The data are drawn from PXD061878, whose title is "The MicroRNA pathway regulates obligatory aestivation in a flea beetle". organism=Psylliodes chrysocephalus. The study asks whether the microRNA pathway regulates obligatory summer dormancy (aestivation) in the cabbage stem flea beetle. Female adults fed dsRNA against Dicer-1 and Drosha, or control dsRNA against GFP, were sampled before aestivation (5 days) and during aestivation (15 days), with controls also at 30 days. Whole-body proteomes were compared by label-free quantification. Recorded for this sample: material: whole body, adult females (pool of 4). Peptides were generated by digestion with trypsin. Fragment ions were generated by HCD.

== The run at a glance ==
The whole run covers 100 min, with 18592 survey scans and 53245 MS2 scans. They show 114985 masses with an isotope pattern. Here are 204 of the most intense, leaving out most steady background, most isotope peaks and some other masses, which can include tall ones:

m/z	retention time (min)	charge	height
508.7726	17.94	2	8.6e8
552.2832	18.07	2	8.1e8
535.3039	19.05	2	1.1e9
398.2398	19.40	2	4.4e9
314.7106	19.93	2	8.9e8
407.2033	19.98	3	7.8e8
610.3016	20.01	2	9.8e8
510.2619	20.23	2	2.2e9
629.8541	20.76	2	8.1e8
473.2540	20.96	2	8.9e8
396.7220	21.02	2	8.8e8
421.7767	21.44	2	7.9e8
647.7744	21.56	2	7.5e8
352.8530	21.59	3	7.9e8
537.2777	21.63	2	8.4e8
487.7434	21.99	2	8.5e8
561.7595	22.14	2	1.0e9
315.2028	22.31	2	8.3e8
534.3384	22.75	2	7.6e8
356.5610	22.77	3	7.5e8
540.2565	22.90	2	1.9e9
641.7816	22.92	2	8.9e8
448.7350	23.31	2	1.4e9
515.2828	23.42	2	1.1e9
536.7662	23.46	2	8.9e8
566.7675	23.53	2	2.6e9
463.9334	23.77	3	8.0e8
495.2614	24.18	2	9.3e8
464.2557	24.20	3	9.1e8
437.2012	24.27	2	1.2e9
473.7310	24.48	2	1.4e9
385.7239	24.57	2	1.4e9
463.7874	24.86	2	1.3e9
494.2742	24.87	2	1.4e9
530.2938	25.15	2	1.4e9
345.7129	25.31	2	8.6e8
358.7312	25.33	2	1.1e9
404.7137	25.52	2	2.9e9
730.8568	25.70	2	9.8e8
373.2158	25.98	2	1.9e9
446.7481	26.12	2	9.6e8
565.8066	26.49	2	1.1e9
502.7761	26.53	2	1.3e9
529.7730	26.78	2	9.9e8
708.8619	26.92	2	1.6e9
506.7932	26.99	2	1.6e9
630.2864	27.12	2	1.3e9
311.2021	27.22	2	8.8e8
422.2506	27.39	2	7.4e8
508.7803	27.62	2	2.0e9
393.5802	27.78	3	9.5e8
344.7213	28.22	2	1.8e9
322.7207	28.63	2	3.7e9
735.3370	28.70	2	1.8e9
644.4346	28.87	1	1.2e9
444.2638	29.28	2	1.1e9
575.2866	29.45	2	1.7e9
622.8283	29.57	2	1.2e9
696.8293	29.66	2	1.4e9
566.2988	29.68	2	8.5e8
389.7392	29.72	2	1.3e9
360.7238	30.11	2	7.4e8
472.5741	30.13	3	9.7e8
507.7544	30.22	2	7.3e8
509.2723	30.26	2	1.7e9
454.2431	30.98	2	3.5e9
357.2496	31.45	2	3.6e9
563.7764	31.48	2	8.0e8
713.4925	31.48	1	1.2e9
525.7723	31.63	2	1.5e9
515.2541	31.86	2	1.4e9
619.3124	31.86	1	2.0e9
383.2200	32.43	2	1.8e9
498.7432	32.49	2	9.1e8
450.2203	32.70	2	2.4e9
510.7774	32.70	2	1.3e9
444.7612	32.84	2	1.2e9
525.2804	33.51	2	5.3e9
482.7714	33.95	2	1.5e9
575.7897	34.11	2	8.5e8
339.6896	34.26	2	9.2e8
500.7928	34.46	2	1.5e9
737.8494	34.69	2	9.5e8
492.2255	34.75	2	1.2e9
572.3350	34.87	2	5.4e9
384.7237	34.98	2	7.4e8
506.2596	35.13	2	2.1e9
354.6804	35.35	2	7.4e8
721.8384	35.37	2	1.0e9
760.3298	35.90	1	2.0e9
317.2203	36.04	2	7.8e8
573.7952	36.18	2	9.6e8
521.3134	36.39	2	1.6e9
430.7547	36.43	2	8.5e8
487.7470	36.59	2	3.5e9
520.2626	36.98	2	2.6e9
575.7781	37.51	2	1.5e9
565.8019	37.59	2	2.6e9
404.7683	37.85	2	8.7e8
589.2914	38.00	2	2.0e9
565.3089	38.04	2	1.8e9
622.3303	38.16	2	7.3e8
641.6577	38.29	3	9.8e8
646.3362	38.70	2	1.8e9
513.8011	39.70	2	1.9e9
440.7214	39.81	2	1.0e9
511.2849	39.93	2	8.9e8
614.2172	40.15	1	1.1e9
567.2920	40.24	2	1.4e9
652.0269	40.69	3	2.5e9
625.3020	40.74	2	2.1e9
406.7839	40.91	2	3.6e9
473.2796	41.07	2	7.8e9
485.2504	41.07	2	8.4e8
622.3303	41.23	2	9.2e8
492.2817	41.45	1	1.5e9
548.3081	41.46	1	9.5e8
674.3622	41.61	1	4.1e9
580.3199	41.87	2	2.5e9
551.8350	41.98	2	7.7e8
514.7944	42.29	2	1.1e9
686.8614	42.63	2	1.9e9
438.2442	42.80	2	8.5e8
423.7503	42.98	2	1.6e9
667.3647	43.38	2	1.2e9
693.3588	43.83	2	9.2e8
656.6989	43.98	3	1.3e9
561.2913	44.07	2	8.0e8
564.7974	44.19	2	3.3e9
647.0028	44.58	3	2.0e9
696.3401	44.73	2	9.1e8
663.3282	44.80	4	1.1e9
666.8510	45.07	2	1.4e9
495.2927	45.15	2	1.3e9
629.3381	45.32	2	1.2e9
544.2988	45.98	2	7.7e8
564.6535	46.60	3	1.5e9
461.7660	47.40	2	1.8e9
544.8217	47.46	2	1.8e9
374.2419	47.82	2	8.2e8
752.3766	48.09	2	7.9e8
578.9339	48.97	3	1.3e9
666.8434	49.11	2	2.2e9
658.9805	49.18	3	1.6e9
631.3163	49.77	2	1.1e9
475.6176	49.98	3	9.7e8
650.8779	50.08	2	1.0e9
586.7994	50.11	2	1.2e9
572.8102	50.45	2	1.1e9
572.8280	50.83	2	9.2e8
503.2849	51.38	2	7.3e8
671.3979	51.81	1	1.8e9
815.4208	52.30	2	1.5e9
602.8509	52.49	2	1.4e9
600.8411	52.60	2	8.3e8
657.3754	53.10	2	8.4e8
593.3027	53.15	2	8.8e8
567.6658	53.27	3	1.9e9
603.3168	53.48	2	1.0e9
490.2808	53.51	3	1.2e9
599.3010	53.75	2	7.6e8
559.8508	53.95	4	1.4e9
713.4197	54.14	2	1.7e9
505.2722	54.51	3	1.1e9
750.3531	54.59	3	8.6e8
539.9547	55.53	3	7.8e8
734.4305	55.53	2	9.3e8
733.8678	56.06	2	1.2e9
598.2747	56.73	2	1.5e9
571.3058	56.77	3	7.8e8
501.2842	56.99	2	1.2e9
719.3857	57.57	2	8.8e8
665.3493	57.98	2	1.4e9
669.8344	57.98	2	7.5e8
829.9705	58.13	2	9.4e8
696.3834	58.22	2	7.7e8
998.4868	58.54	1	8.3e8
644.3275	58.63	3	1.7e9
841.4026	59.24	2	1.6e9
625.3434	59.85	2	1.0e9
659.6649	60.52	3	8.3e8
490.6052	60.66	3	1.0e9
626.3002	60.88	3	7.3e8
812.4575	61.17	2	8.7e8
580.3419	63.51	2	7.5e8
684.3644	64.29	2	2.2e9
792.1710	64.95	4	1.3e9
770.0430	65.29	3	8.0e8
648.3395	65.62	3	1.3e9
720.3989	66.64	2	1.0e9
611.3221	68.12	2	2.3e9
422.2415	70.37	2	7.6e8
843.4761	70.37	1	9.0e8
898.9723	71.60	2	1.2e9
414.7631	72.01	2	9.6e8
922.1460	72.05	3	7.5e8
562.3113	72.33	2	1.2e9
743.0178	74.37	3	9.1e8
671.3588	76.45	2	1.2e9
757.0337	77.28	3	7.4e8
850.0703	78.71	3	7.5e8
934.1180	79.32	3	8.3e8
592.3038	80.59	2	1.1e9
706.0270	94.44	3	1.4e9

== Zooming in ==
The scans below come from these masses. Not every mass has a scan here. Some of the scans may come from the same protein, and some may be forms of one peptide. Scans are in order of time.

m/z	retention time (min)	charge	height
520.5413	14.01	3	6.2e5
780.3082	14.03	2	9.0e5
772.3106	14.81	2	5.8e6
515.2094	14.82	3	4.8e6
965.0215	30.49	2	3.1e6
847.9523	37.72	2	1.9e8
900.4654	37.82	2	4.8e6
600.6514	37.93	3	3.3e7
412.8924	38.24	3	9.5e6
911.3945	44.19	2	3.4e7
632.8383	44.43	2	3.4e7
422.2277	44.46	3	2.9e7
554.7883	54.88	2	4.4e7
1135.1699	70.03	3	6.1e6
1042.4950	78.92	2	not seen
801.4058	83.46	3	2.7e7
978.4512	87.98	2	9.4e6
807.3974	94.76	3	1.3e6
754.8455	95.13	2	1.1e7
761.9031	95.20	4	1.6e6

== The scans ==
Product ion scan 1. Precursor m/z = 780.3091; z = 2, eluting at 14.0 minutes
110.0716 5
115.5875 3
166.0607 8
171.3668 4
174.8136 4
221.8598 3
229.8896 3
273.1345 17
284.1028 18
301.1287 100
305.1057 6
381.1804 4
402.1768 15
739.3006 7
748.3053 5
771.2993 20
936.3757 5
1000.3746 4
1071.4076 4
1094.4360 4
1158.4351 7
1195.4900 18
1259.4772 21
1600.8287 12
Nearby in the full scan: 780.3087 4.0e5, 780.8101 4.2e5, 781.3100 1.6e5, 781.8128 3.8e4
Candidates: {"YHTSASGDEAC(cam)SM(ox)K": "90%"}
From: Heat shock protein 83 (PSYICH_LOCUS6108, A0A9P0GD21)
Interpreted peaks: 110.0716 is H immonium, 273.1345 is a2, 301.1287 is b2, 381.1804 is y3, 402.1768 is b3, 748.3053 is precursor-64(2+), 771.2993 is precursor-18(2+), 936.3757 is y9-64, 1000.3746 is y9, 1071.4076 is y10, 1094.4360 is y11-64, 1158.4351 is y11, 1195.4900 is y12-64, 1259.4772 is y12

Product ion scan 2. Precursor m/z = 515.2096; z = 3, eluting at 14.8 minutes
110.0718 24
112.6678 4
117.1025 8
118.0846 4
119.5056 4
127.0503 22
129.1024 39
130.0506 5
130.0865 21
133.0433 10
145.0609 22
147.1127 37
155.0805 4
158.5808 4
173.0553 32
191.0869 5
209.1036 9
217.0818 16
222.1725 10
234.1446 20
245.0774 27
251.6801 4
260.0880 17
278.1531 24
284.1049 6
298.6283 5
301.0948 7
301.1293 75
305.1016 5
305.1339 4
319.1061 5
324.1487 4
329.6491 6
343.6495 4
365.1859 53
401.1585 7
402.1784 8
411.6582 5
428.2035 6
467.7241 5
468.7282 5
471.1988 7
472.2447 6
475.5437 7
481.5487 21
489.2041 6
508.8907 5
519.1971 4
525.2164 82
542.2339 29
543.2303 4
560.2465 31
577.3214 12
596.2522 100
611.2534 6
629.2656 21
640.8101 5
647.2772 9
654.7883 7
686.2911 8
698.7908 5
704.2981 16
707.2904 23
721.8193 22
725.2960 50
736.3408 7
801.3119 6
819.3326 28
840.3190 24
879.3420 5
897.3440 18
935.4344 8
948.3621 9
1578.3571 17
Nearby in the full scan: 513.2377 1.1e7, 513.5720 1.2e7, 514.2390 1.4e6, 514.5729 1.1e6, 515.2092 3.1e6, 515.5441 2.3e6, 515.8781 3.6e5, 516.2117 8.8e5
Against scan 1, the neutral mass is about 16.00 Da lighter. Shared peaks include scan 1's b2 and b3. Moved by the same mass: scan 1's y3 to 365.1859.
Candidates: {"YHTSASGDEAC(cam)SMK": "98%"}
From: Heat shock protein 83 (PSYICH_LOCUS6108, A0A9P0GD21)
Interpreted peaks: 110.0718 is H immonium, 127.0503 is int(SG-18), 129.1024 is y1-18, 130.0865 is y1-17, 133.0433 is C(cam) immonium, 145.0609 is int(SG), 147.1127 is y1, 173.0553 is int(GD), 217.0818 is int(DE-28), 245.0774 is int(DE), 260.0880 is int(SGD), 278.1531 is y2, 298.6283 is y5(2+), 301.0948 is int(AC(cam)S-18), 301.1293 is b2, 319.1061 is int(AC(cam)S), 343.6495 is b7-18(2+), 365.1859 is y3, 401.1585 is b8-18(2+), 402.1784 is b3, 411.6582 is y7-18(2+), 471.1988 is b4-18, 489.2041 is b4, 525.2164 is y4, 542.2339 is b5-18, 560.2465 is b5, 596.2522 is y5, 629.2656 is b6-18, 647.2772 is b6, 686.2911 is b7-18, 704.2981 is b7, 707.2904 is y6-18, 725.2960 is y6, 801.3119 is b8-18, 819.3326 is b8, 840.3190 is y7, 879.3420 is y8-18, 897.3440 is y8, 948.3621 is b9

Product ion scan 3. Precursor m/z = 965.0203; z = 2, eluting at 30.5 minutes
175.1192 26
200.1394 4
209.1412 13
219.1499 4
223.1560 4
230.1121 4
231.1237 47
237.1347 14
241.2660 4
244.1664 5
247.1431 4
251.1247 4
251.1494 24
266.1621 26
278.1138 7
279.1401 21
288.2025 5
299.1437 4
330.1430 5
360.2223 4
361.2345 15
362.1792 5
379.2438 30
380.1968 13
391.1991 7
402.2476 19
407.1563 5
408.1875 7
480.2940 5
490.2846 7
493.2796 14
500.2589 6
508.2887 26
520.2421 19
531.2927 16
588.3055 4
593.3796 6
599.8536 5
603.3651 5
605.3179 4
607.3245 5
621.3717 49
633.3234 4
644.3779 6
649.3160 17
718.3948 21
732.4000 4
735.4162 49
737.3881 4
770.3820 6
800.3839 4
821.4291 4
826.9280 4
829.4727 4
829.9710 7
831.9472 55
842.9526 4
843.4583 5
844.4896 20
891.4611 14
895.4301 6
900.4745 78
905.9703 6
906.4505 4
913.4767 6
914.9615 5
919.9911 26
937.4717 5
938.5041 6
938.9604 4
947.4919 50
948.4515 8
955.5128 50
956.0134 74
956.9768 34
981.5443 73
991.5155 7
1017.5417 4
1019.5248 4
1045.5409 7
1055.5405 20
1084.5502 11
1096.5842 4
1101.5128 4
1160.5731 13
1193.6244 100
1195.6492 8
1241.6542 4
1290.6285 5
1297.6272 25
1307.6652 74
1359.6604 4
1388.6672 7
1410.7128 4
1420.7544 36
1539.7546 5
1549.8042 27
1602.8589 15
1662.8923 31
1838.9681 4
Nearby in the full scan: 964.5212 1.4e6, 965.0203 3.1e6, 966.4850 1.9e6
Candidates: {"KHLEINPDHSIIENLR isolated at M+1": "99%"}
From: Heat shock protein 83 (PSYICH_LOCUS6108, A0A9P0GD21)
Interpreted peaks: 175.1192 is y1, 223.1560 is int(HL-28), 251.1494 is int(HL), 266.1621 is b2, 288.2025 is y2, 361.2345 is b3-18, 379.2438 is b3, 402.2476 is y3, 480.2940 is a4, 490.2846 is b4-18, 493.2796 is int(HLEI), 508.2887 is b4, 531.2927 is y4, 588.3055 is y10-18(2+), 593.3796 is a5, 603.3651 is b5-18, 621.3717 is b5, 644.3779 is y5, 718.3948 is b6-17, 735.4162 is b6, 831.9472 is y14(2+), 844.4896 is y7, 891.4611 is y15-18(2+), 900.4745 is y15(2+), 947.4919 is b8, 955.5128 is precursor-18(2+), 956.0134 is precursor-17(2+), 981.5443 is y8, 1084.5502 is b9, 1096.5842 is y9, 1193.6244 is y10, 1290.6285 is y11-17, 1307.6652 is y11, 1420.7544 is y12, 1549.8042 is y13, 1662.8923 is y14

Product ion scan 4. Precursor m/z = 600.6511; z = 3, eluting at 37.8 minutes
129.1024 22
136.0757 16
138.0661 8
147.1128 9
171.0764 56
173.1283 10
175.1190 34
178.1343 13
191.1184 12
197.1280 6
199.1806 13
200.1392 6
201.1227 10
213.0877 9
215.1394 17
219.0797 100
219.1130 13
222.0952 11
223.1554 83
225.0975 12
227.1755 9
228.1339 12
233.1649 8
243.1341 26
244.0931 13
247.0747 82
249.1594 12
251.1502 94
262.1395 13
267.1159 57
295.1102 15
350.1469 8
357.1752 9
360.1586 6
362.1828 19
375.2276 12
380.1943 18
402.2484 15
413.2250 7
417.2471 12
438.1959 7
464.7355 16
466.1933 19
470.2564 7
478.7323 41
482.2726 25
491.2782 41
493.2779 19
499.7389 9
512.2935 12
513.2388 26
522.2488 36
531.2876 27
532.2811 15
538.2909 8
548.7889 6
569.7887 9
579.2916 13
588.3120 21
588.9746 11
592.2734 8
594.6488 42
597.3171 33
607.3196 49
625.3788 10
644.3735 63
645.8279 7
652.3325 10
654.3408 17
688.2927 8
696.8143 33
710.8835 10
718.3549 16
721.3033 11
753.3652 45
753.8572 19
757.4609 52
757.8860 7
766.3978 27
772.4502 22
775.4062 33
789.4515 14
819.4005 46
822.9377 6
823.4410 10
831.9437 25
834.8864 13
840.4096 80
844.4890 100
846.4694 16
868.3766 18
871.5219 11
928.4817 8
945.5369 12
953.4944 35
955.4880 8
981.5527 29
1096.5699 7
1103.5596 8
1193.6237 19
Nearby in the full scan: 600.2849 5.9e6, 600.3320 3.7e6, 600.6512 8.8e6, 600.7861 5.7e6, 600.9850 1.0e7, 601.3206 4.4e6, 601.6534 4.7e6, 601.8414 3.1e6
Candidates: {"HLEINPDHSIIENLR": "99%"}
From: Heat shock protein 83 (PSYICH_LOCUS6108, A0A9P0GD21)
Interpreted peaks: 173.1283 is int(SI-28), 175.1190 is y1, 199.1806 is int(II-28), 200.1392 is int(IN-28), 201.1227 is int(SI), 213.0877 is int(PD), 215.1394 is int(LE-28), 223.1554 is a2, 225.0975 is int(HS), 227.1755 is int(II), 228.1339 is int(IN), 243.1341 is int(LE), 244.0931 is int(EN), 251.1502 is b2, 350.1469 is int(PDH), 357.1752 is int(EIN), 362.1828 is b3-18, 380.1943 is b3, 402.2484 is y3, 478.7323 is b8(2+), 482.2726 is y8-18(2+), 491.2782 is y8(2+), 493.2779 is b4, 513.2388 is b9-18(2+), 522.2488 is b9(2+), 531.2876 is y4, 548.7889 is y9(2+), 569.7887 is b10-18(2+), 588.3120 is y10-18(2+), 594.6488 is precursor-18(3+), 597.3171 is y10(2+), 607.3196 is b5, 644.3735 is y5, 645.8279 is y11-17(2+), 654.3408 is y11(2+), 710.8835 is y12(2+), 757.4609 is y6, 766.3978 is y13-18(2+), 775.4062 is y13(2+), 819.4005 is b7, 822.9377 is y14-18(2+), 823.4410 is y14-18(2+) iso1, 831.9437 is y14(2+), 844.4890 is y7, 981.5527 is y8, 1096.5699 is y9, 1193.6237 is y10

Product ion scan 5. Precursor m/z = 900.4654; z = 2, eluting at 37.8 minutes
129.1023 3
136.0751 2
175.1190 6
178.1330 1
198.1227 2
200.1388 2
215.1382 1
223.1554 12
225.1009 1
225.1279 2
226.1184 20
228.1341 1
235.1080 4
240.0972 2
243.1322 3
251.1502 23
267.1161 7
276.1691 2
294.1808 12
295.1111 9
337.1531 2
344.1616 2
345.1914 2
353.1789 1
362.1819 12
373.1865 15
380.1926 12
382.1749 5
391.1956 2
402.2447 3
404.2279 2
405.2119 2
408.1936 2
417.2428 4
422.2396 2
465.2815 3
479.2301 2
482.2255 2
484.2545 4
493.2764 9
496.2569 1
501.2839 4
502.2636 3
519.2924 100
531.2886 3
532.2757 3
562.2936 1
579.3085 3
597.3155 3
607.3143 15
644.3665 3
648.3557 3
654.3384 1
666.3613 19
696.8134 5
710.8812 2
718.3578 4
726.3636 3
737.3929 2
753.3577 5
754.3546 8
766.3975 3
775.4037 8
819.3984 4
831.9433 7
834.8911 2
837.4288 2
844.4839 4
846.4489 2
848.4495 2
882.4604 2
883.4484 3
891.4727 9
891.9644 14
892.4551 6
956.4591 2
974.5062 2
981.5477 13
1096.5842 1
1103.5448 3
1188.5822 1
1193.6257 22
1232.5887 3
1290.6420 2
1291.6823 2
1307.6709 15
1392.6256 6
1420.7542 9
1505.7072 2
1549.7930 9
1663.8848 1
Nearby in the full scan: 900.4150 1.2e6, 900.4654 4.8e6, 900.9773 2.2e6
The same neutral mass as scan 4, in a different charge state and at about the same time. Recurring here: scan 4's y7, y8, y10, y10(2+), y11(2+), y12(2+), y13(2+) and y14(2+).
Candidates: {"HLEINPDHSIIENLR": "90%"}
From: Heat shock protein 83 (PSYICH_LOCUS6108, A0A9P0GD21)
Interpreted peaks: 175.1190 is y1, 200.1388 is int(IN-28), 215.1382 is int(LE-28), 223.1554 is a2, 228.1341 is int(IN), 243.1322 is int(LE), 251.1502 is b2, 362.1819 is b3-18, 380.1926 is b3, 402.2447 is y3, 465.2815 is a4, 493.2764 is b4, 531.2886 is y4, 597.3155 is y10(2+), 607.3143 is b5, 644.3665 is y5, 654.3384 is y11(2+), 710.8812 is y12(2+), 766.3975 is y13-18(2+), 775.4037 is y13(2+), 819.3984 is b7, 831.9433 is y14(2+), 844.4839 is y7, 891.4727 is precursor-18(2+), 891.9644 is precursor-17(2+), 956.4591 is b8, 981.5477 is y8, 1193.6257 is y10, 1290.6420 is y11-17, 1307.6709 is y11, 1420.7542 is y12, 1549.7930 is y13

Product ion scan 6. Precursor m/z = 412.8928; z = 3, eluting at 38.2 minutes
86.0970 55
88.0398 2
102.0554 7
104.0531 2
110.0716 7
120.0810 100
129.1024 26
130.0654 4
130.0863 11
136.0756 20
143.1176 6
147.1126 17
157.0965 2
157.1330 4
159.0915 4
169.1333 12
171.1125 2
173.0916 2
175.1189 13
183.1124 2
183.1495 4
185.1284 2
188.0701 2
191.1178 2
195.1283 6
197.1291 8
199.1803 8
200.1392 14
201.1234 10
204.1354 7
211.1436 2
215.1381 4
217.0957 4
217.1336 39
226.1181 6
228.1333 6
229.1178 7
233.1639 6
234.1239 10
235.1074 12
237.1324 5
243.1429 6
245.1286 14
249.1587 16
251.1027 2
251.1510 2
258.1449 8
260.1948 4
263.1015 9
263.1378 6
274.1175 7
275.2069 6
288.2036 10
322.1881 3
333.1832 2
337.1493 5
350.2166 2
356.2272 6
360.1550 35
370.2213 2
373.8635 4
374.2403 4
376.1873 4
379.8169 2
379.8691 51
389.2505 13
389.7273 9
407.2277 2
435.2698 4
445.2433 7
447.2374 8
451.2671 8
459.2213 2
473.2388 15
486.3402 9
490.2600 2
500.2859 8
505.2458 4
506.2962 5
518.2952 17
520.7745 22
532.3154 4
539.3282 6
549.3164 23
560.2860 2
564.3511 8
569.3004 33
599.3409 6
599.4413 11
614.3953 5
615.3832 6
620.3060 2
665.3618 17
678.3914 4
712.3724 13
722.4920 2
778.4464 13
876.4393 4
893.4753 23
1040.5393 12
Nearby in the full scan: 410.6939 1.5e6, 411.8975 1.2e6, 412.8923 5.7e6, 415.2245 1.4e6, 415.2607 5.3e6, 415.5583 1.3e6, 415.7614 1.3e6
Candidates: {"VPFDLFENKK": "99%"}
From: Heat shock protein 83 (PSYICH_LOCUS6108, A0A9P0GD21)
Interpreted peaks: 86.0970 is L/I immonium, 88.0398 is D immonium, 102.0554 is E immonium, 120.0810 is F immonium, 129.1024 is y1-18, 130.0863 is y1-17, 147.1126 is y1, 169.1333 is a2, 195.1283 is y3(2+), 197.1291 is b2, 275.2069 is y2, 333.1832 is y5(2+), 360.1550 is int(PFD), 376.1873 is int(FDL), 379.8691 is y9(3+), 389.2505 is y3, 389.7273 is y6(2+), 447.2374 is y7(2+), 459.2213 is b4, 473.2388 is int(PFDL), 500.2859 is y4-18, 518.2952 is y4, 520.7745 is y8(2+), 560.2860 is y9-18(2+), 569.3004 is y9(2+), 620.3060 is int(PFDLF), 665.3618 is y5, 778.4464 is y6, 876.4393 is y7-17, 893.4753 is y7, 1040.5393 is y8

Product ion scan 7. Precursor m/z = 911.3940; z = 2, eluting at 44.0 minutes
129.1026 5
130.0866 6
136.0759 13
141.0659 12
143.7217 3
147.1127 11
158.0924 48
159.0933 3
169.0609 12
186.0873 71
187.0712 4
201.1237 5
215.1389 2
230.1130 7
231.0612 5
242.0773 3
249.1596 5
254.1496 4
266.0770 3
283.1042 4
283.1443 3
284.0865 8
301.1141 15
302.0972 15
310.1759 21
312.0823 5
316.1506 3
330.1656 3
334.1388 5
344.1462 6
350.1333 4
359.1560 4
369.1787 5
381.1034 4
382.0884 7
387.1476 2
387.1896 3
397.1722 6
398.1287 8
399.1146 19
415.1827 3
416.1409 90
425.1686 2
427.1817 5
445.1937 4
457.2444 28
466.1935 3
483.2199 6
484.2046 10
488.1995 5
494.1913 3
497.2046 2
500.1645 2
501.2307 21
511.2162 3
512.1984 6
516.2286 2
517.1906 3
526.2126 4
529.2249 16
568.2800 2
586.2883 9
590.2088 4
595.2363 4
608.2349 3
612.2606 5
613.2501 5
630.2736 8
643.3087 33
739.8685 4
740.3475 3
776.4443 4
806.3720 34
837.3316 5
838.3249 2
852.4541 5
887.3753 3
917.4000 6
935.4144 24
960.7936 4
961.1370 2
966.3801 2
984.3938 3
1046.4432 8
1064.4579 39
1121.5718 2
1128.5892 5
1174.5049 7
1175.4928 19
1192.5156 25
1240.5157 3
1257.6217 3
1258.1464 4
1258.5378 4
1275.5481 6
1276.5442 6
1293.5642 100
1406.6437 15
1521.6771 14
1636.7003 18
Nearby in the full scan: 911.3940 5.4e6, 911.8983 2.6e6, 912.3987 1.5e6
Candidates: {"NADDITQEEYGEFYK": "99%"}
From: Heat shock protein 83 (PSYICH_LOCUS6108, A0A9P0GD21)
Interpreted peaks: 129.1026 is y1-18, 130.0866 is y1-17, 136.0759 is Y immonium, 147.1127 is y1, 158.0924 is a2, 169.0609 is b2-17, 186.0873 is b2, 187.0712 is int(AD), 215.1389 is int(IT), 230.1130 is int(TQ), 231.0612 is int(DD), 283.1042 is b3-18, 284.0865 is b3-17, 301.1141 is b3, 302.0972 is int(ADD), 310.1759 is y2, 330.1656 is int(DIT), 334.1388 is int(GEF), 344.1462 is int(DDI), 350.1333 is int(EYG), 359.1560 is int(TQE), 398.1287 is b4-18, 399.1146 is b4-17, 415.1827 is int(ADDI), 416.1409 is b4, 445.1937 is int(DDIT), 457.2444 is y3, 488.1995 is int(TQEE), 497.2046 is int(YGEF), 501.2307 is a5, 511.2162 is b5-18, 512.1984 is b5-17, 529.2249 is b5, 568.2800 is y4-18, 586.2883 is y4, 612.2606 is b6-18, 613.2501 is b6-17, 630.2736 is b6, 643.3087 is y5, 806.3720 is y6, 887.3753 is b8, 917.4000 is y7-18, 935.4144 is y7, 1046.4432 is y8-18, 1064.4579 is y8, 1174.5049 is y9-18, 1175.4928 is y9-17, 1192.5156 is y9, 1275.5481 is y10-18, 1276.5442 is y10-17, 1293.5642 is y10, 1406.6437 is y11, 1521.6771 is y12, 1636.7003 is y13

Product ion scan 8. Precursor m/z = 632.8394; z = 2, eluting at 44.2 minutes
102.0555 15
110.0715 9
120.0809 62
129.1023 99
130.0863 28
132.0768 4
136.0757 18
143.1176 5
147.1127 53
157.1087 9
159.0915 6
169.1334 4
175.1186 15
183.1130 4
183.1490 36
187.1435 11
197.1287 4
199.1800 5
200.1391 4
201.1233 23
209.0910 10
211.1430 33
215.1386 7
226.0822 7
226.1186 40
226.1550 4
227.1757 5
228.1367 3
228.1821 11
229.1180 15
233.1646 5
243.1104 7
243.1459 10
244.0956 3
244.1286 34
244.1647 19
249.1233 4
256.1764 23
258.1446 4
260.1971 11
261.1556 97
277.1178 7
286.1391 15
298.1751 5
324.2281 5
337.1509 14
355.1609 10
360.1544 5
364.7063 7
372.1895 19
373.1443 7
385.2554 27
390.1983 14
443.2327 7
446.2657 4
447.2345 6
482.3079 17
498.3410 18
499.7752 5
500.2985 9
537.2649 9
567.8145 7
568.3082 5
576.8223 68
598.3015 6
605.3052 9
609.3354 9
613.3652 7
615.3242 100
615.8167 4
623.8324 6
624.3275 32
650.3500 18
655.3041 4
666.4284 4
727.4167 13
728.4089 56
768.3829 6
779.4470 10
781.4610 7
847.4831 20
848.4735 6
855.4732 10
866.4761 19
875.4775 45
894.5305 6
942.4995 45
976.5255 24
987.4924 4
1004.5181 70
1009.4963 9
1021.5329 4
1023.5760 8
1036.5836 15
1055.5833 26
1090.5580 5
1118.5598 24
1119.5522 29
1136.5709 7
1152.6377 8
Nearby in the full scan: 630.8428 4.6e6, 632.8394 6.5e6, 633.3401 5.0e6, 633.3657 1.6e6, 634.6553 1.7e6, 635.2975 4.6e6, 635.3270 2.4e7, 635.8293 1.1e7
Candidates: {"RVPFDLFENK": "99%"}
From: Heat shock protein 83 (PSYICH_LOCUS6108, A0A9P0GD21)
Interpreted peaks: 102.0555 is E immonium, 120.0809 is F immonium, 129.1023 is y1-18, 130.0863 is y1-17, 147.1127 is y1, 169.1334 is int(VP-28), 197.1287 is int(VP), 201.1233 is int(DL-28), 228.1821 is a2, 229.1180 is int(DL), 243.1459 is y2-18, 244.1286 is y2-17, 249.1233 is int(FE-28), 256.1764 is b2, 261.1556 is y2, 277.1178 is int(FE), 360.1544 is int(PFD), 364.7063 is b6(2+), 372.1895 is y3-18, 390.1983 is y3, 500.2985 is b4, 537.2649 is y4, 598.3015 is b5-17, 615.3242 is b5, 623.8324 is precursor-18(2+), 624.3275 is precursor-17(2+), 650.3500 is y5, 728.4089 is b6, 847.4831 is a7, 875.4775 is b7, 976.5255 is a8, 987.4924 is b8-17, 1004.5181 is b8, 1009.4963 is y8, 1090.5580 is y9-18, 1118.5598 is b9

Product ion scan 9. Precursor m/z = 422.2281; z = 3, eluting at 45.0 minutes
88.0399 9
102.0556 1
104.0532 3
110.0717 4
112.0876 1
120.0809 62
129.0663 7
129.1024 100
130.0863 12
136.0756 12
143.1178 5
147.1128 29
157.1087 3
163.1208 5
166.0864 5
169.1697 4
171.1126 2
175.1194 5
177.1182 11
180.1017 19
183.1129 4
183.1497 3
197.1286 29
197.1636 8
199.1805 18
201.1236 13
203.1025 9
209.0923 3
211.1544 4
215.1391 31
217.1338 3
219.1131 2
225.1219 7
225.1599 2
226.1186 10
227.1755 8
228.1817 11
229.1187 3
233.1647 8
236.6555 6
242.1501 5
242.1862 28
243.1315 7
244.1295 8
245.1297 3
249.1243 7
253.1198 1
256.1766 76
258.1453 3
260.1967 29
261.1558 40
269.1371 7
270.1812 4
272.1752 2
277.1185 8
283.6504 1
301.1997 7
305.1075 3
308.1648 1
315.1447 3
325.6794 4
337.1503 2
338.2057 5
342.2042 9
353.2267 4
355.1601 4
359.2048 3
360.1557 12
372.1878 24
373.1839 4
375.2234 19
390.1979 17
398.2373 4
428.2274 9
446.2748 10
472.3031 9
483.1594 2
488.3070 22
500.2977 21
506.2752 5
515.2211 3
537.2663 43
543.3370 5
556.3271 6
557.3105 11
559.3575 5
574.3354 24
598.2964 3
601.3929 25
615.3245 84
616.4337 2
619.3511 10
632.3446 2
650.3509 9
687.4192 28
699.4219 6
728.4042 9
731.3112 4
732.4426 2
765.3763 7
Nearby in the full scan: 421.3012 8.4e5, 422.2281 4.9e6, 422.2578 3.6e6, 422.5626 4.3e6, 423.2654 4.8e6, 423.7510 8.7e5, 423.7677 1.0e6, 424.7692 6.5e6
Same neutral mass as scan 8, in a different charge state. Recurring here: that scan's b4, b5, b6, y1, y2, y3, y4 and y5.
Candidates: {"RVPFDLFENK": "99%"}
From: Heat shock protein 83 (PSYICH_LOCUS6108, A0A9P0GD21)
Interpreted peaks: 88.0399 is D immonium, 102.0556 is E immonium, 112.0876 is R-17 immonium, 120.0809 is b2-17(2+), 129.1024 is y1-18, 130.0863 is y1-17, 147.1128 is y1, 177.1182 is b3(2+), 197.1286 is int(VP), 201.1236 is int(DL-28), 217.1338 is int(PF-28), 228.1817 is a2, 229.1187 is int(DL), 244.1295 is y2-17, 245.1297 is int(PF), 249.1243 is int(FE-28), 256.1766 is b2, 261.1558 is y2, 269.1371 is y4(2+), 277.1185 is int(FE), 308.1648 is b5(2+), 325.6794 is y5(2+), 353.2267 is b3, 360.1557 is int(PFD), 372.1878 is y3-18, 390.1979 is y3, 472.3031 is a4, 500.2977 is b4, 537.2663 is y4, 598.2964 is b5-17, 615.3245 is b5, 632.3446 is y5-18, 650.3509 is y5, 728.4042 is b6, 765.3763 is y6

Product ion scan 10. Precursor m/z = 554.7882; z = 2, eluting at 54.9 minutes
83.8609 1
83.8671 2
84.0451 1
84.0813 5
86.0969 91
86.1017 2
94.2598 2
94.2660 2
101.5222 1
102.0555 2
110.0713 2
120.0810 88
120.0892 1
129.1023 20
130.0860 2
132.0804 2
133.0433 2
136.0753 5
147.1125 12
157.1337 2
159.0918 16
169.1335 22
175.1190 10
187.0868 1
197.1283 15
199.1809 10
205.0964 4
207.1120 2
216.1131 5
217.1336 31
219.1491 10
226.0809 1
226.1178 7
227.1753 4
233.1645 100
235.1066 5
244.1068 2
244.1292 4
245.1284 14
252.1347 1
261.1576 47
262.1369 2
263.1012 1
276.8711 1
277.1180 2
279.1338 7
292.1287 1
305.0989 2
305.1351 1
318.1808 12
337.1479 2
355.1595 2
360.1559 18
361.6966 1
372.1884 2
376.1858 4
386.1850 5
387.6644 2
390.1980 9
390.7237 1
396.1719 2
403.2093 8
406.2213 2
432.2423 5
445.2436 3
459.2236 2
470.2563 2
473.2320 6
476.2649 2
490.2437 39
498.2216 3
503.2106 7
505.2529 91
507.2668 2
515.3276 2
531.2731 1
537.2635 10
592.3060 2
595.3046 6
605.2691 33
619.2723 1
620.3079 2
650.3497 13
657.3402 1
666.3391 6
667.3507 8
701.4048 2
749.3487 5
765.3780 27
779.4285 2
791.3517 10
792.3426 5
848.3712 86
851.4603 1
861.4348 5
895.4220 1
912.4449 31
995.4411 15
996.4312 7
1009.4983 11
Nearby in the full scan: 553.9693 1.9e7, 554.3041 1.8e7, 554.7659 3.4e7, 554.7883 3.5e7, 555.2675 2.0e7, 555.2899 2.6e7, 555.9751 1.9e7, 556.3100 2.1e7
Compared with scan 6, the neutral mass is about 128.09 Da lighter. The peaks in common include scan 6's b2, b4 and y1. Moved by the same mass: scan 6's y3 to 261.1576 (y2 here), y4 to 390.1980 (y3 here), y5 to 537.2635 (y4 here), y6 to 650.3497 (y5 here), y7 to 765.3780 (y6 here).
Candidates: {"VPFDLFENK": "99%"}
From: Heat shock protein 83 (PSYICH_LOCUS6108, A0A9P0GD21)
Interpreted peaks: 84.0451 is E-18 immonium, 84.0813 is K-17 immonium, 86.0969 is L/I immonium, 102.0555 is E immonium, 120.0810 is F immonium, 129.1023 is y1-18, 130.0860 is y1-17, 147.1125 is y1, 169.1335 is a2, 197.1283 is b2, 217.1336 is int(PF-28), 235.1066 is int(FD-28), 244.1292 is y2-17, 245.1284 is int(PF), 261.1576 is y2, 263.1012 is int(FD), 277.1180 is int(FE), 360.1559 is int(PFD), 372.1884 is y3-18, 376.1858 is int(FDL), 390.1980 is y3, 459.2236 is b4, 505.2529 is y8(2+), 537.2635 is y4, 620.3079 is int(PFDLF), 650.3497 is y5, 749.3487 is int(PFDLFE), 765.3780 is y6, 895.4220 is y7-17, 912.4449 is y7, 1009.4983 is y8

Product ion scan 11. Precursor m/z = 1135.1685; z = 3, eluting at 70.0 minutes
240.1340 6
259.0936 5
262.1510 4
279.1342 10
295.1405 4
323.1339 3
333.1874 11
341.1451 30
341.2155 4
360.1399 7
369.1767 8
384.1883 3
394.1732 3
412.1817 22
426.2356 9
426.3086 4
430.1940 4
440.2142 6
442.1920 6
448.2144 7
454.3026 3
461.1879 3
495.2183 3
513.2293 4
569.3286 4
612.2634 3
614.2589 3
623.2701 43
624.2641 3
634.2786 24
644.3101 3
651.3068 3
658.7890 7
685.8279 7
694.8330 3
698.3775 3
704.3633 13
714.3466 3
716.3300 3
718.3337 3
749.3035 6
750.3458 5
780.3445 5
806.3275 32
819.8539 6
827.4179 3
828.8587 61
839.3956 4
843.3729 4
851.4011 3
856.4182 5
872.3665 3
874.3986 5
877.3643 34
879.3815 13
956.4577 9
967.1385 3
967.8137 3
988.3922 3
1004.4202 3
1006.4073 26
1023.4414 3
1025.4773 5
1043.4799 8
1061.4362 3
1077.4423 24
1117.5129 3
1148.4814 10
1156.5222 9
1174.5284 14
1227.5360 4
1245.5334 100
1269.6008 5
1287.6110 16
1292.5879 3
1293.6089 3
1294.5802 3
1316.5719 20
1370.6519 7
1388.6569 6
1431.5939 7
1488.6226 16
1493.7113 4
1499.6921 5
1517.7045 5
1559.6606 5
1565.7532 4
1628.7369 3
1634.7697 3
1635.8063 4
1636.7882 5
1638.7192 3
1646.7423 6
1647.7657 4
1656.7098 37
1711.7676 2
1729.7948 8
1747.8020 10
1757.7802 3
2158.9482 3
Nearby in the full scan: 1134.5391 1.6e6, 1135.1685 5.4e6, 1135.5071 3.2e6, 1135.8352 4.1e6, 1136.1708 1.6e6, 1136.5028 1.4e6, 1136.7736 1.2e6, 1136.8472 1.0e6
Candidates: {"LGLGIDEEESMLTEETPAGDAPAAEAGDGEDASR": "99%"}
From: Heat shock protein 83 (PSYICH_LOCUS6108, A0A9P0GD21)
Interpreted peaks: 240.1340 is int(APA), 259.0936 is int(EE), 262.1510 is y2, 333.1874 is y3, 341.1451 is int(PAGD), 341.2155 is b4, 360.1399 is int(TEE), 369.1767 is int(PAAE), 412.1817 is int(PAGDA), 426.3086 is a5, 440.2142 is int(PAAEA), 448.2144 is y4, 454.3026 is b5, 461.1879 is int(TEET), 569.3286 is b6, 614.2589 is y13-18(2+), 623.2701 is y13(2+), 634.2786 is y6, 658.7890 is y14(2+), 698.3775 is b7, 749.3035 is y7, 806.3275 is y8, 819.8539 is y18-18(2+), 827.4179 is b8, 828.8587 is y18(2+), 877.3643 is y9, 879.3815 is y19(2+), 956.4577 is b9, 988.3922 is y10-18, 1006.4073 is y10, 1025.4773 is b10-18, 1043.4799 is b10, 1077.4423 is y11, 1148.4814 is y12, 1156.5222 is b11-18, 1174.5284 is b11, 1245.5334 is y13, 1269.6008 is b12-18, 1287.6110 is b12, 1316.5719 is y14, 1370.6519 is b13-18, 1388.6569 is b13, 1431.5939 is y15, 1488.6226 is y16, 1499.6921 is b14-18, 1517.7045 is b14, 1559.6606 is y17, 1628.7369 is b15-18, 1646.7423 is b15, 1656.7098 is y18, 1729.7948 is b16-18, 1747.8020 is b16

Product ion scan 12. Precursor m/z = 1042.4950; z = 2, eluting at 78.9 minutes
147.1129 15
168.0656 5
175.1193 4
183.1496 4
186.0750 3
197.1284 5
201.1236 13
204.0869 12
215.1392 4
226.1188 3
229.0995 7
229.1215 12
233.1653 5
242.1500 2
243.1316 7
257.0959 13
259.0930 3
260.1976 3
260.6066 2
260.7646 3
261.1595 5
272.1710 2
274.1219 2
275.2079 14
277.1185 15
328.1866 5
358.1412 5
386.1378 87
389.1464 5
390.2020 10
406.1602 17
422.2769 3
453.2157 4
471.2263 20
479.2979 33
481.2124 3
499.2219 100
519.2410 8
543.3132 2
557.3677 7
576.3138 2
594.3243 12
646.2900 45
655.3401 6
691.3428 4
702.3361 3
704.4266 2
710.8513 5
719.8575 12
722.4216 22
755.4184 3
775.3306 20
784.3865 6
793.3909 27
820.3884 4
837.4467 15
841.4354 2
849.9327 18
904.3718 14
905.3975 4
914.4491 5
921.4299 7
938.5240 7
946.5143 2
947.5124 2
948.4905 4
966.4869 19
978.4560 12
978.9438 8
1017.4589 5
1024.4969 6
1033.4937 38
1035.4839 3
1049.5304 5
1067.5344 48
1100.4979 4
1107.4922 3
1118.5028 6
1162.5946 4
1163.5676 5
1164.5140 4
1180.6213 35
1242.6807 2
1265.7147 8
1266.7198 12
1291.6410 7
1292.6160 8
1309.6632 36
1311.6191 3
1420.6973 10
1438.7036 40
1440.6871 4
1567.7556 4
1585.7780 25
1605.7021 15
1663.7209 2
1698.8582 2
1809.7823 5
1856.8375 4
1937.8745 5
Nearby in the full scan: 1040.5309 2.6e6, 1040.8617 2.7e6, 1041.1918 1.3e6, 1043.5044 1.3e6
Candidates: {"C(pyrocam)LELFEELTEDKDGFKK": "75%"}
From: Heat shock protein 83 (PSYICH_LOCUS6108, A0A9P0GD21), if the peptide is right
Interpreted peaks: 147.1129 is y1, 197.1284 is int(LT-18), 215.1392 is int(LT), 229.0995 is a2, 233.1653 is int(LF-28), 243.1316 is int(LE), 257.0959 is b2, 259.0930 is int(EE), 261.1595 is int(LF), 275.2079 is y2, 277.1185 is int(FE), 358.1412 is a3, 386.1378 is b3, 390.2020 is int(ELF), 406.1602 is int(FEE), 422.2769 is y3, 471.2263 is a4, 479.2979 is y4, 481.2124 is b4-18, 499.2219 is b4, 519.2410 is int(ELFE), 576.3138 is y5-18, 594.3243 is y5, 646.2900 is b5, 655.3401 is y11(2+), 710.8513 is y12-18(2+), 719.8575 is y12(2+), 722.4216 is y6, 775.3306 is b6, 784.3865 is y13-18(2+), 793.3909 is y13(2+), 837.4467 is y7, 849.9327 is y14(2+), 904.3718 is b7, 905.3975 is b15(2+), 914.4491 is y15(2+), 966.4869 is y8, 1017.4589 is b8, 1033.4937 is precursor-18(2+), 1049.5304 is y9-18, 1067.5344 is y9, 1100.4979 is b9-18, 1118.5028 is b9, 1180.6213 is y10, 1291.6410 is y11-18, 1309.6632 is y11, 1420.6973 is y12-18, 1438.7036 is y12, 1567.7556 is y13-18, 1585.7780 is y13, 1605.7021 is b13, 1698.8582 is y14, 1809.7823 is b15, 1937.8745 is b16

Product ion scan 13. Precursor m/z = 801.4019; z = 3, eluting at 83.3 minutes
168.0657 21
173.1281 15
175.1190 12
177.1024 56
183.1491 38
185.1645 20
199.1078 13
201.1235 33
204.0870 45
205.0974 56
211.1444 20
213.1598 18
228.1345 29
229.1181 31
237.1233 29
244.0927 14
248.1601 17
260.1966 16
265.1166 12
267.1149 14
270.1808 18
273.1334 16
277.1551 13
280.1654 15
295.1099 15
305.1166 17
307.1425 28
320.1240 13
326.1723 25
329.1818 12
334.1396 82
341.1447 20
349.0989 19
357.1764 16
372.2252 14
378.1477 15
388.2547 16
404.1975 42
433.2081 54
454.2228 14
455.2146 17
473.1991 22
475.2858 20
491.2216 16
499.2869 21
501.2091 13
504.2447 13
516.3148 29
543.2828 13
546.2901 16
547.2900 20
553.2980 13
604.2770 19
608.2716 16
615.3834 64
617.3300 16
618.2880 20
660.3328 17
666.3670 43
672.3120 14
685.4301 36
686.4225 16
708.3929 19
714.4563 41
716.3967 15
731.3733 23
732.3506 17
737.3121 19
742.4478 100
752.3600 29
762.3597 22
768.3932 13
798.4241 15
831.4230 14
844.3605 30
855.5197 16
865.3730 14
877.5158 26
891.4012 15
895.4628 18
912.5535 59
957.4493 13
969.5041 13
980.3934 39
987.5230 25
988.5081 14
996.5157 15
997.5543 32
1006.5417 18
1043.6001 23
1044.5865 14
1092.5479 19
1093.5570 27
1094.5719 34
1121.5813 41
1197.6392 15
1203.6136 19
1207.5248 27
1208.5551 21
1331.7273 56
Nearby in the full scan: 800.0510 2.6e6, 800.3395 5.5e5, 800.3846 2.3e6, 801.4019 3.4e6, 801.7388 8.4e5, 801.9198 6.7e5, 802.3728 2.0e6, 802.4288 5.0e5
Candidates: {"GFEVIYMTEPIDEYVVQQLK isolated at M+1": "99%"}
From: Heat shock protein 83 (PSYICH_LOCUS6108, A0A9P0GD21)
Interpreted peaks: 177.1024 is a2, 205.0974 is b2, 260.1966 is y2, 326.1723 is int(PID), 334.1396 is b3, 388.2547 is y3, 433.2081 is b4, 455.2146 is int(EPID), 499.2869 is y4-17, 516.3148 is y4, 546.2901 is b5, 547.2900 is b5 iso1, 615.3834 is y5, 666.3670 is y11(2+), 714.4563 is y6, 877.5158 is y7, 1121.5813 is y9, 1331.7273 is y11

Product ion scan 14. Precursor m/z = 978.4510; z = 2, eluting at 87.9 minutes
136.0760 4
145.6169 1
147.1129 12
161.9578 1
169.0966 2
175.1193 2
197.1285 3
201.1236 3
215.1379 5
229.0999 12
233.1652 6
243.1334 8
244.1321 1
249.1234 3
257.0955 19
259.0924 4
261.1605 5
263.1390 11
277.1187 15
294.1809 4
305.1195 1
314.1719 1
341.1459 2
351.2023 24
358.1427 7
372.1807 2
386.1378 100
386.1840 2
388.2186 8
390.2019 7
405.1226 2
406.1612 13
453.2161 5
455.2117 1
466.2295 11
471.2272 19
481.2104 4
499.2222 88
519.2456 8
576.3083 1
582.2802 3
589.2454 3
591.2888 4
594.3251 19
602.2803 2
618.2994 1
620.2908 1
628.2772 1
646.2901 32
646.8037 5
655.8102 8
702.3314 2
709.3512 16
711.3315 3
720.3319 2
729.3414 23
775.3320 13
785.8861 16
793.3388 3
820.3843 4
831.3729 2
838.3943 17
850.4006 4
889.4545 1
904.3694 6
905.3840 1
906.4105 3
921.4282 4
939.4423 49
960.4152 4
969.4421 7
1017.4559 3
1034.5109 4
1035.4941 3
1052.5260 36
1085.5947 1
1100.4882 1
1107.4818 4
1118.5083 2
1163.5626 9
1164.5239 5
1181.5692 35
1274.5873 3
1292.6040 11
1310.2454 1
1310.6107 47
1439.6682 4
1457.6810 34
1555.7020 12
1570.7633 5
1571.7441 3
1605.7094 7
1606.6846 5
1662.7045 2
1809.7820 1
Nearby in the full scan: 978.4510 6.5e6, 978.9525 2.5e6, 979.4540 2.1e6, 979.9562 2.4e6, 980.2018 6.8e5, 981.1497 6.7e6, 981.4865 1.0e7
Candidates: {"C(pyrocam)LELFEELTEDKDGFK": "75%"}
From: Heat shock protein 83 (PSYICH_LOCUS6108, A0A9P0GD21), if the peptide is right
Interpreted peaks: 147.1129 is y1, 197.1285 is int(LT-18), 215.1379 is int(LT), 229.0999 is a2, 233.1652 is int(LF-28), 243.1334 is int(LE), 249.1234 is int(FE-28), 257.0955 is b2, 259.0924 is int(EE), 261.1605 is int(LF), 277.1187 is int(FE), 294.1809 is y2, 351.2023 is y3, 358.1427 is a3, 386.1378 is b3, 390.2019 is int(ELF), 406.1612 is int(FEE), 466.2295 is y4, 471.2272 is a4, 481.2104 is b4-18, 499.2222 is b4, 519.2456 is int(ELFE), 576.3083 is y5-18, 582.2802 is y10-18(2+), 591.2888 is y10(2+), 594.3251 is y5, 618.2994 is a5, 628.2772 is b5-18, 646.2901 is b5, 646.8037 is y11-18(2+), 655.8102 is y11(2+), 709.3512 is y6, 720.3319 is y12-18(2+), 729.3414 is y12(2+), 775.3320 is b6, 785.8861 is y13(2+), 820.3843 is y7-18, 838.3943 is y7, 850.4006 is y14(2+), 904.3694 is b7, 921.4282 is y8-18, 939.4423 is y8, 969.4421 is precursor-18(2+), 1017.4559 is b8, 1034.5109 is y9-18, 1035.4941 is y9-17, 1052.5260 is y9, 1100.4882 is b9-18, 1118.5083 is b9, 1163.5626 is y10-18, 1181.5692 is y10, 1292.6040 is y11-18, 1310.6107 is y11, 1439.6682 is y12-18, 1457.6810 is y12, 1570.7633 is y13, 1605.7094 is b13, 1809.7820 is b15

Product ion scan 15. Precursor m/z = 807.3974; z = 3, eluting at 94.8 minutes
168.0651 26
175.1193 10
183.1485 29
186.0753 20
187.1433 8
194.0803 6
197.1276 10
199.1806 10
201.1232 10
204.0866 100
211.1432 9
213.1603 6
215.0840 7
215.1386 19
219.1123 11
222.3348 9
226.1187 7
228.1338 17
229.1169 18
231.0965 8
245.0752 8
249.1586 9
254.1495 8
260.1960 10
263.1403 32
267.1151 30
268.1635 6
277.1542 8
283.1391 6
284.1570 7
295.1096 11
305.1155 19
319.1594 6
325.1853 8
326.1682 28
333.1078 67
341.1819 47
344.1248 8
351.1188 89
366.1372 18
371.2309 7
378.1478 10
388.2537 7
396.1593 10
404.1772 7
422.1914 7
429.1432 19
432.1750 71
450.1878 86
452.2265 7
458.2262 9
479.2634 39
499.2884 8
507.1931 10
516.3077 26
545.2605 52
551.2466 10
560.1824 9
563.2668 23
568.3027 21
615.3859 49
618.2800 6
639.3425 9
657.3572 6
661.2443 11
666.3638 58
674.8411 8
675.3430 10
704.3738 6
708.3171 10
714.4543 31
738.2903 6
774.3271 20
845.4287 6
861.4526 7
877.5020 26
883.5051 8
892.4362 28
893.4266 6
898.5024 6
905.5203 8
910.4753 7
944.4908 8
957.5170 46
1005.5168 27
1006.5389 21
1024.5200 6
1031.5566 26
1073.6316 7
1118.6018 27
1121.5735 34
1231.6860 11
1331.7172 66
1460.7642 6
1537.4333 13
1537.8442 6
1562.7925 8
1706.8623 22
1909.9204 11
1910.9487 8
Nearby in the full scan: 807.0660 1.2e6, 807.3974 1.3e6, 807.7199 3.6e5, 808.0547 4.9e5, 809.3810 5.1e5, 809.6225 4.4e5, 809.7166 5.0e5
Candidates: {"GFEVIYM(ox)TEPIDEYVVQQLK isolated at M+3": "90%"}
From: Heat shock protein 83 (PSYICH_LOCUS6108, A0A9P0GD21)
Interpreted peaks: 260.1960 is y2, 371.2309 is y3-17, 388.2537 is y3, 499.2884 is y4-17, 516.3077 is y4, 615.3859 is y5, 657.3572 is y11-18(2+), 666.3638 is y11(2+), 714.4543 is y6, 877.5020 is y7, 1006.5389 is y8, 1121.5735 is y9, 1331.7172 is y11, 1460.7642 is y12

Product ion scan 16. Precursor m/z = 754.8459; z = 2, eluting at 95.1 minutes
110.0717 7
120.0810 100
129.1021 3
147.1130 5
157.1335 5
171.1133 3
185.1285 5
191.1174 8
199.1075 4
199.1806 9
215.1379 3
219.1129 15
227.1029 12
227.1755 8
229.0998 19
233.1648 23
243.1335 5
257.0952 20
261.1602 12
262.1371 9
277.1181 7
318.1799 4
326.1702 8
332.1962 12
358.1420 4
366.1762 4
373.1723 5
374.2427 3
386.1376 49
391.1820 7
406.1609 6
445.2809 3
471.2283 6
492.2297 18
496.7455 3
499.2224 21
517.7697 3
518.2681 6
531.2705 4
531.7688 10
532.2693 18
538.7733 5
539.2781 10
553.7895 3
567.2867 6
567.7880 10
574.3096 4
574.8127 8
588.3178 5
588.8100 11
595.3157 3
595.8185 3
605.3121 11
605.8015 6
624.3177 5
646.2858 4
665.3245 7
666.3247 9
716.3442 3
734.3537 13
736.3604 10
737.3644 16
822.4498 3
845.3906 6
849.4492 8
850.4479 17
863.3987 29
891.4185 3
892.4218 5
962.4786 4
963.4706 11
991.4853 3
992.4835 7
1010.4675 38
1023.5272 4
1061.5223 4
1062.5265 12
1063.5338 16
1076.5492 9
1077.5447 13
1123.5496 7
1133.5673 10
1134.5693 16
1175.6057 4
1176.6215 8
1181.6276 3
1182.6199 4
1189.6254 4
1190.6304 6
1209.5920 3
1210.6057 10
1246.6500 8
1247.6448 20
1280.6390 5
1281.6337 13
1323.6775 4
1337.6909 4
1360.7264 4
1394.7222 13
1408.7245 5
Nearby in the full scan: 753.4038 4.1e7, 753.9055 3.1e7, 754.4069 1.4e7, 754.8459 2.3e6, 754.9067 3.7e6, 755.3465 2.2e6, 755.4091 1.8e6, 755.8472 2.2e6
Candidates: {"C(pyrocam)LELFEELTEDK": "75%"}
From: Heat shock protein 83 (PSYICH_LOCUS6108, A0A9P0GD21), if the peptide is right
Interpreted peaks: 120.0810 is F immonium, 129.1021 is y1-18, 147.1130 is y1, 229.0998 is a2, 257.0952 is b2, 262.1371 is y2, 358.1420 is a3, 373.1723 is y3-18, 386.1376 is b3, 391.1820 is y3, 406.1609 is int(FEE), 471.2283 is a4, 492.2297 is y4, 499.2224 is b4, 605.3121 is y5, 646.2858 is b5, 716.3442 is y6-18, 734.3537 is y6, 845.3906 is y7-18, 863.3987 is y7, 1010.4675 is y8, 1123.5496 is y9

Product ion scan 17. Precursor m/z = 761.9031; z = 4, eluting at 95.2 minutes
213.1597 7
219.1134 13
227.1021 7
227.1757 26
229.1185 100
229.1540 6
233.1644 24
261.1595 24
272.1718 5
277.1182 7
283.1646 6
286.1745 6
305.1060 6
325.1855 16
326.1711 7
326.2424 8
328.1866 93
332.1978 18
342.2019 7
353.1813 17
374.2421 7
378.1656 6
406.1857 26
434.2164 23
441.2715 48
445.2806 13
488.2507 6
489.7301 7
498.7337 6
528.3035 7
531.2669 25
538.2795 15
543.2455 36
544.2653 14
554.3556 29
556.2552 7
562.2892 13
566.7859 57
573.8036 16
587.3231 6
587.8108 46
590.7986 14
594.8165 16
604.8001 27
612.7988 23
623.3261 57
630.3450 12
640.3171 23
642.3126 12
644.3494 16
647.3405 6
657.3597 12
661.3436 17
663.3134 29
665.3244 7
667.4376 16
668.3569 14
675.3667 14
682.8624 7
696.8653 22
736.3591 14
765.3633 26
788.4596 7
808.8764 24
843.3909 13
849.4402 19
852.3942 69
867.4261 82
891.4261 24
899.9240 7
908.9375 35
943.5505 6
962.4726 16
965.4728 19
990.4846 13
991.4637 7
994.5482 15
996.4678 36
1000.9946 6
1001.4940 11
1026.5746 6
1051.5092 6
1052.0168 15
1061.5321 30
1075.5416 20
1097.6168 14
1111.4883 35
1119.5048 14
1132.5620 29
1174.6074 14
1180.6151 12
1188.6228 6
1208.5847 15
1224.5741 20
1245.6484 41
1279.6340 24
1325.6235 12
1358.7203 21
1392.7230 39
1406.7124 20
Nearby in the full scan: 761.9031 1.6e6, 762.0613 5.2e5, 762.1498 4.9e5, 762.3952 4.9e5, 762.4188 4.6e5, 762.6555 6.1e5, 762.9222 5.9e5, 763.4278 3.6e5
Candidates: {"DLVILLFETALLSSGFTLDEPQVHAC(cam)R": "99%"}
From: Heat shock protein 83 (PSYICH_LOCUS6108, A0A9P0GD21)
Interpreted peaks: 213.1597 is int(LV), 227.1021 is int(EP), 227.1757 is int(IL), 229.1185 is b2, 233.1644 is int(LF-28), 261.1595 is int(LF), 277.1182 is int(FE), 286.1745 is int(TAL), 325.1855 is int(PQV), 326.2424 is int(LVI), 328.1866 is b3, 374.2421 is int(LLF), 378.1656 is int(FET), 406.1857 is y3, 434.2164 is y7(2+), 441.2715 is b4, 489.7301 is y8-18(2+), 498.7337 is y8(2+), 543.2455 is y4, 554.3556 is b5, 556.2552 is y9(2+), 612.7988 is y10(2+), 642.3126 is y5, 663.3134 is y11(2+), 667.4376 is b6, 765.3633 is y13(2+), 808.8764 is y14(2+), 843.3909 is y15-18(2+), 852.3942 is y15(2+), 867.4261 is y7, 899.9240 is y16-18(2+), 908.9375 is y16(2+), 943.5505 is b8, 965.4728 is y17(2+), 996.4678 is y8, 1000.9946 is y18(2+), 1001.4940 is y18(2+) iso1, 1026.5746 is b9-18, 1051.5092 is y19(2+), 1052.0168 is y19(2+) iso1, 1097.6168 is b10-18, 1111.4883 is y9, 1224.5741 is y10, 1325.6235 is y11

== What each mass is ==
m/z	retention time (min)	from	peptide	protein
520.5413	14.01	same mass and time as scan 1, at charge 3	YHTSASGDEAC(cam)SM(ox)K	Heat shock protein 83 (A0A9P0GD21)
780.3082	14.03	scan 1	YHTSASGDEAC(cam)SM(ox)K	Heat shock protein 83 (A0A9P0GD21)
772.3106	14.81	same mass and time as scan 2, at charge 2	YHTSASGDEAC(cam)SMK	Heat shock protein 83 (A0A9P0GD21)
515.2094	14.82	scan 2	YHTSASGDEAC(cam)SMK	Heat shock protein 83 (A0A9P0GD21)
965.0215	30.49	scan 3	KHLEINPDHSIIENLR isolated at M+1	Heat shock protein 83 (A0A9P0GD21)
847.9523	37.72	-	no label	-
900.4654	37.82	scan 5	HLEINPDHSIIENLR	Heat shock protein 83 (A0A9P0GD21)
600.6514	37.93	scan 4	HLEINPDHSIIENLR	Heat shock protein 83 (A0A9P0GD21)
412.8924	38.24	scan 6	VPFDLFENKK	Heat shock protein 83 (A0A9P0GD21)
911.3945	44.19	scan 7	NADDITQEEYGEFYK	Heat shock protein 83 (A0A9P0GD21)
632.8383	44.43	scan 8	RVPFDLFENK	Heat shock protein 83 (A0A9P0GD21)
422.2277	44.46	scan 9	RVPFDLFENK	Heat shock protein 83 (A0A9P0GD21)
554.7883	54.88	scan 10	VPFDLFENK	Heat shock protein 83 (A0A9P0GD21)
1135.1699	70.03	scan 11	LGLGIDEEESMLTEETPAGDAPAAEAGDGEDASR	Heat shock protein 83 (A0A9P0GD21)
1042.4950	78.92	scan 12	C(pyrocam)LELFEELTEDKDGFKK (uncertain)	Heat shock protein 83 (A0A9P0GD21), if the peptide is right
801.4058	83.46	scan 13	GFEVIYMTEPIDEYVVQQLK isolated at M+1	Heat shock protein 83 (A0A9P0GD21)
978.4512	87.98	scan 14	C(pyrocam)LELFEELTEDKDGFK (uncertain)	Heat shock protein 83 (A0A9P0GD21), if the peptide is right
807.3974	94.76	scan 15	GFEVIYM(ox)TEPIDEYVVQQLK isolated at M+3	Heat shock protein 83 (A0A9P0GD21)
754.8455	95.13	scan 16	C(pyrocam)LELFEELTEDK (uncertain)	Heat shock protein 83 (A0A9P0GD21), if the peptide is right
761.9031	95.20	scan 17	DLVILLFETALLSSGFTLDEPQVHAC(cam)R	Heat shock protein 83 (A0A9P0GD21)

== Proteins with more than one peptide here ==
- Scans 1, 2, 3, 4, 5, 6, 7, 8, 9, 10, 11, 13, 15 and 17: 10 peptides of Heat shock protein 83 (PSYICH_LOCUS6108, A0A9P0GD21). These scans cover residues 287-301, 333-343, 452-465, 502-521, 619-634, 648-674 and 681-714 of its 719 residues. Scans 12, 14 and 16 may belong here too.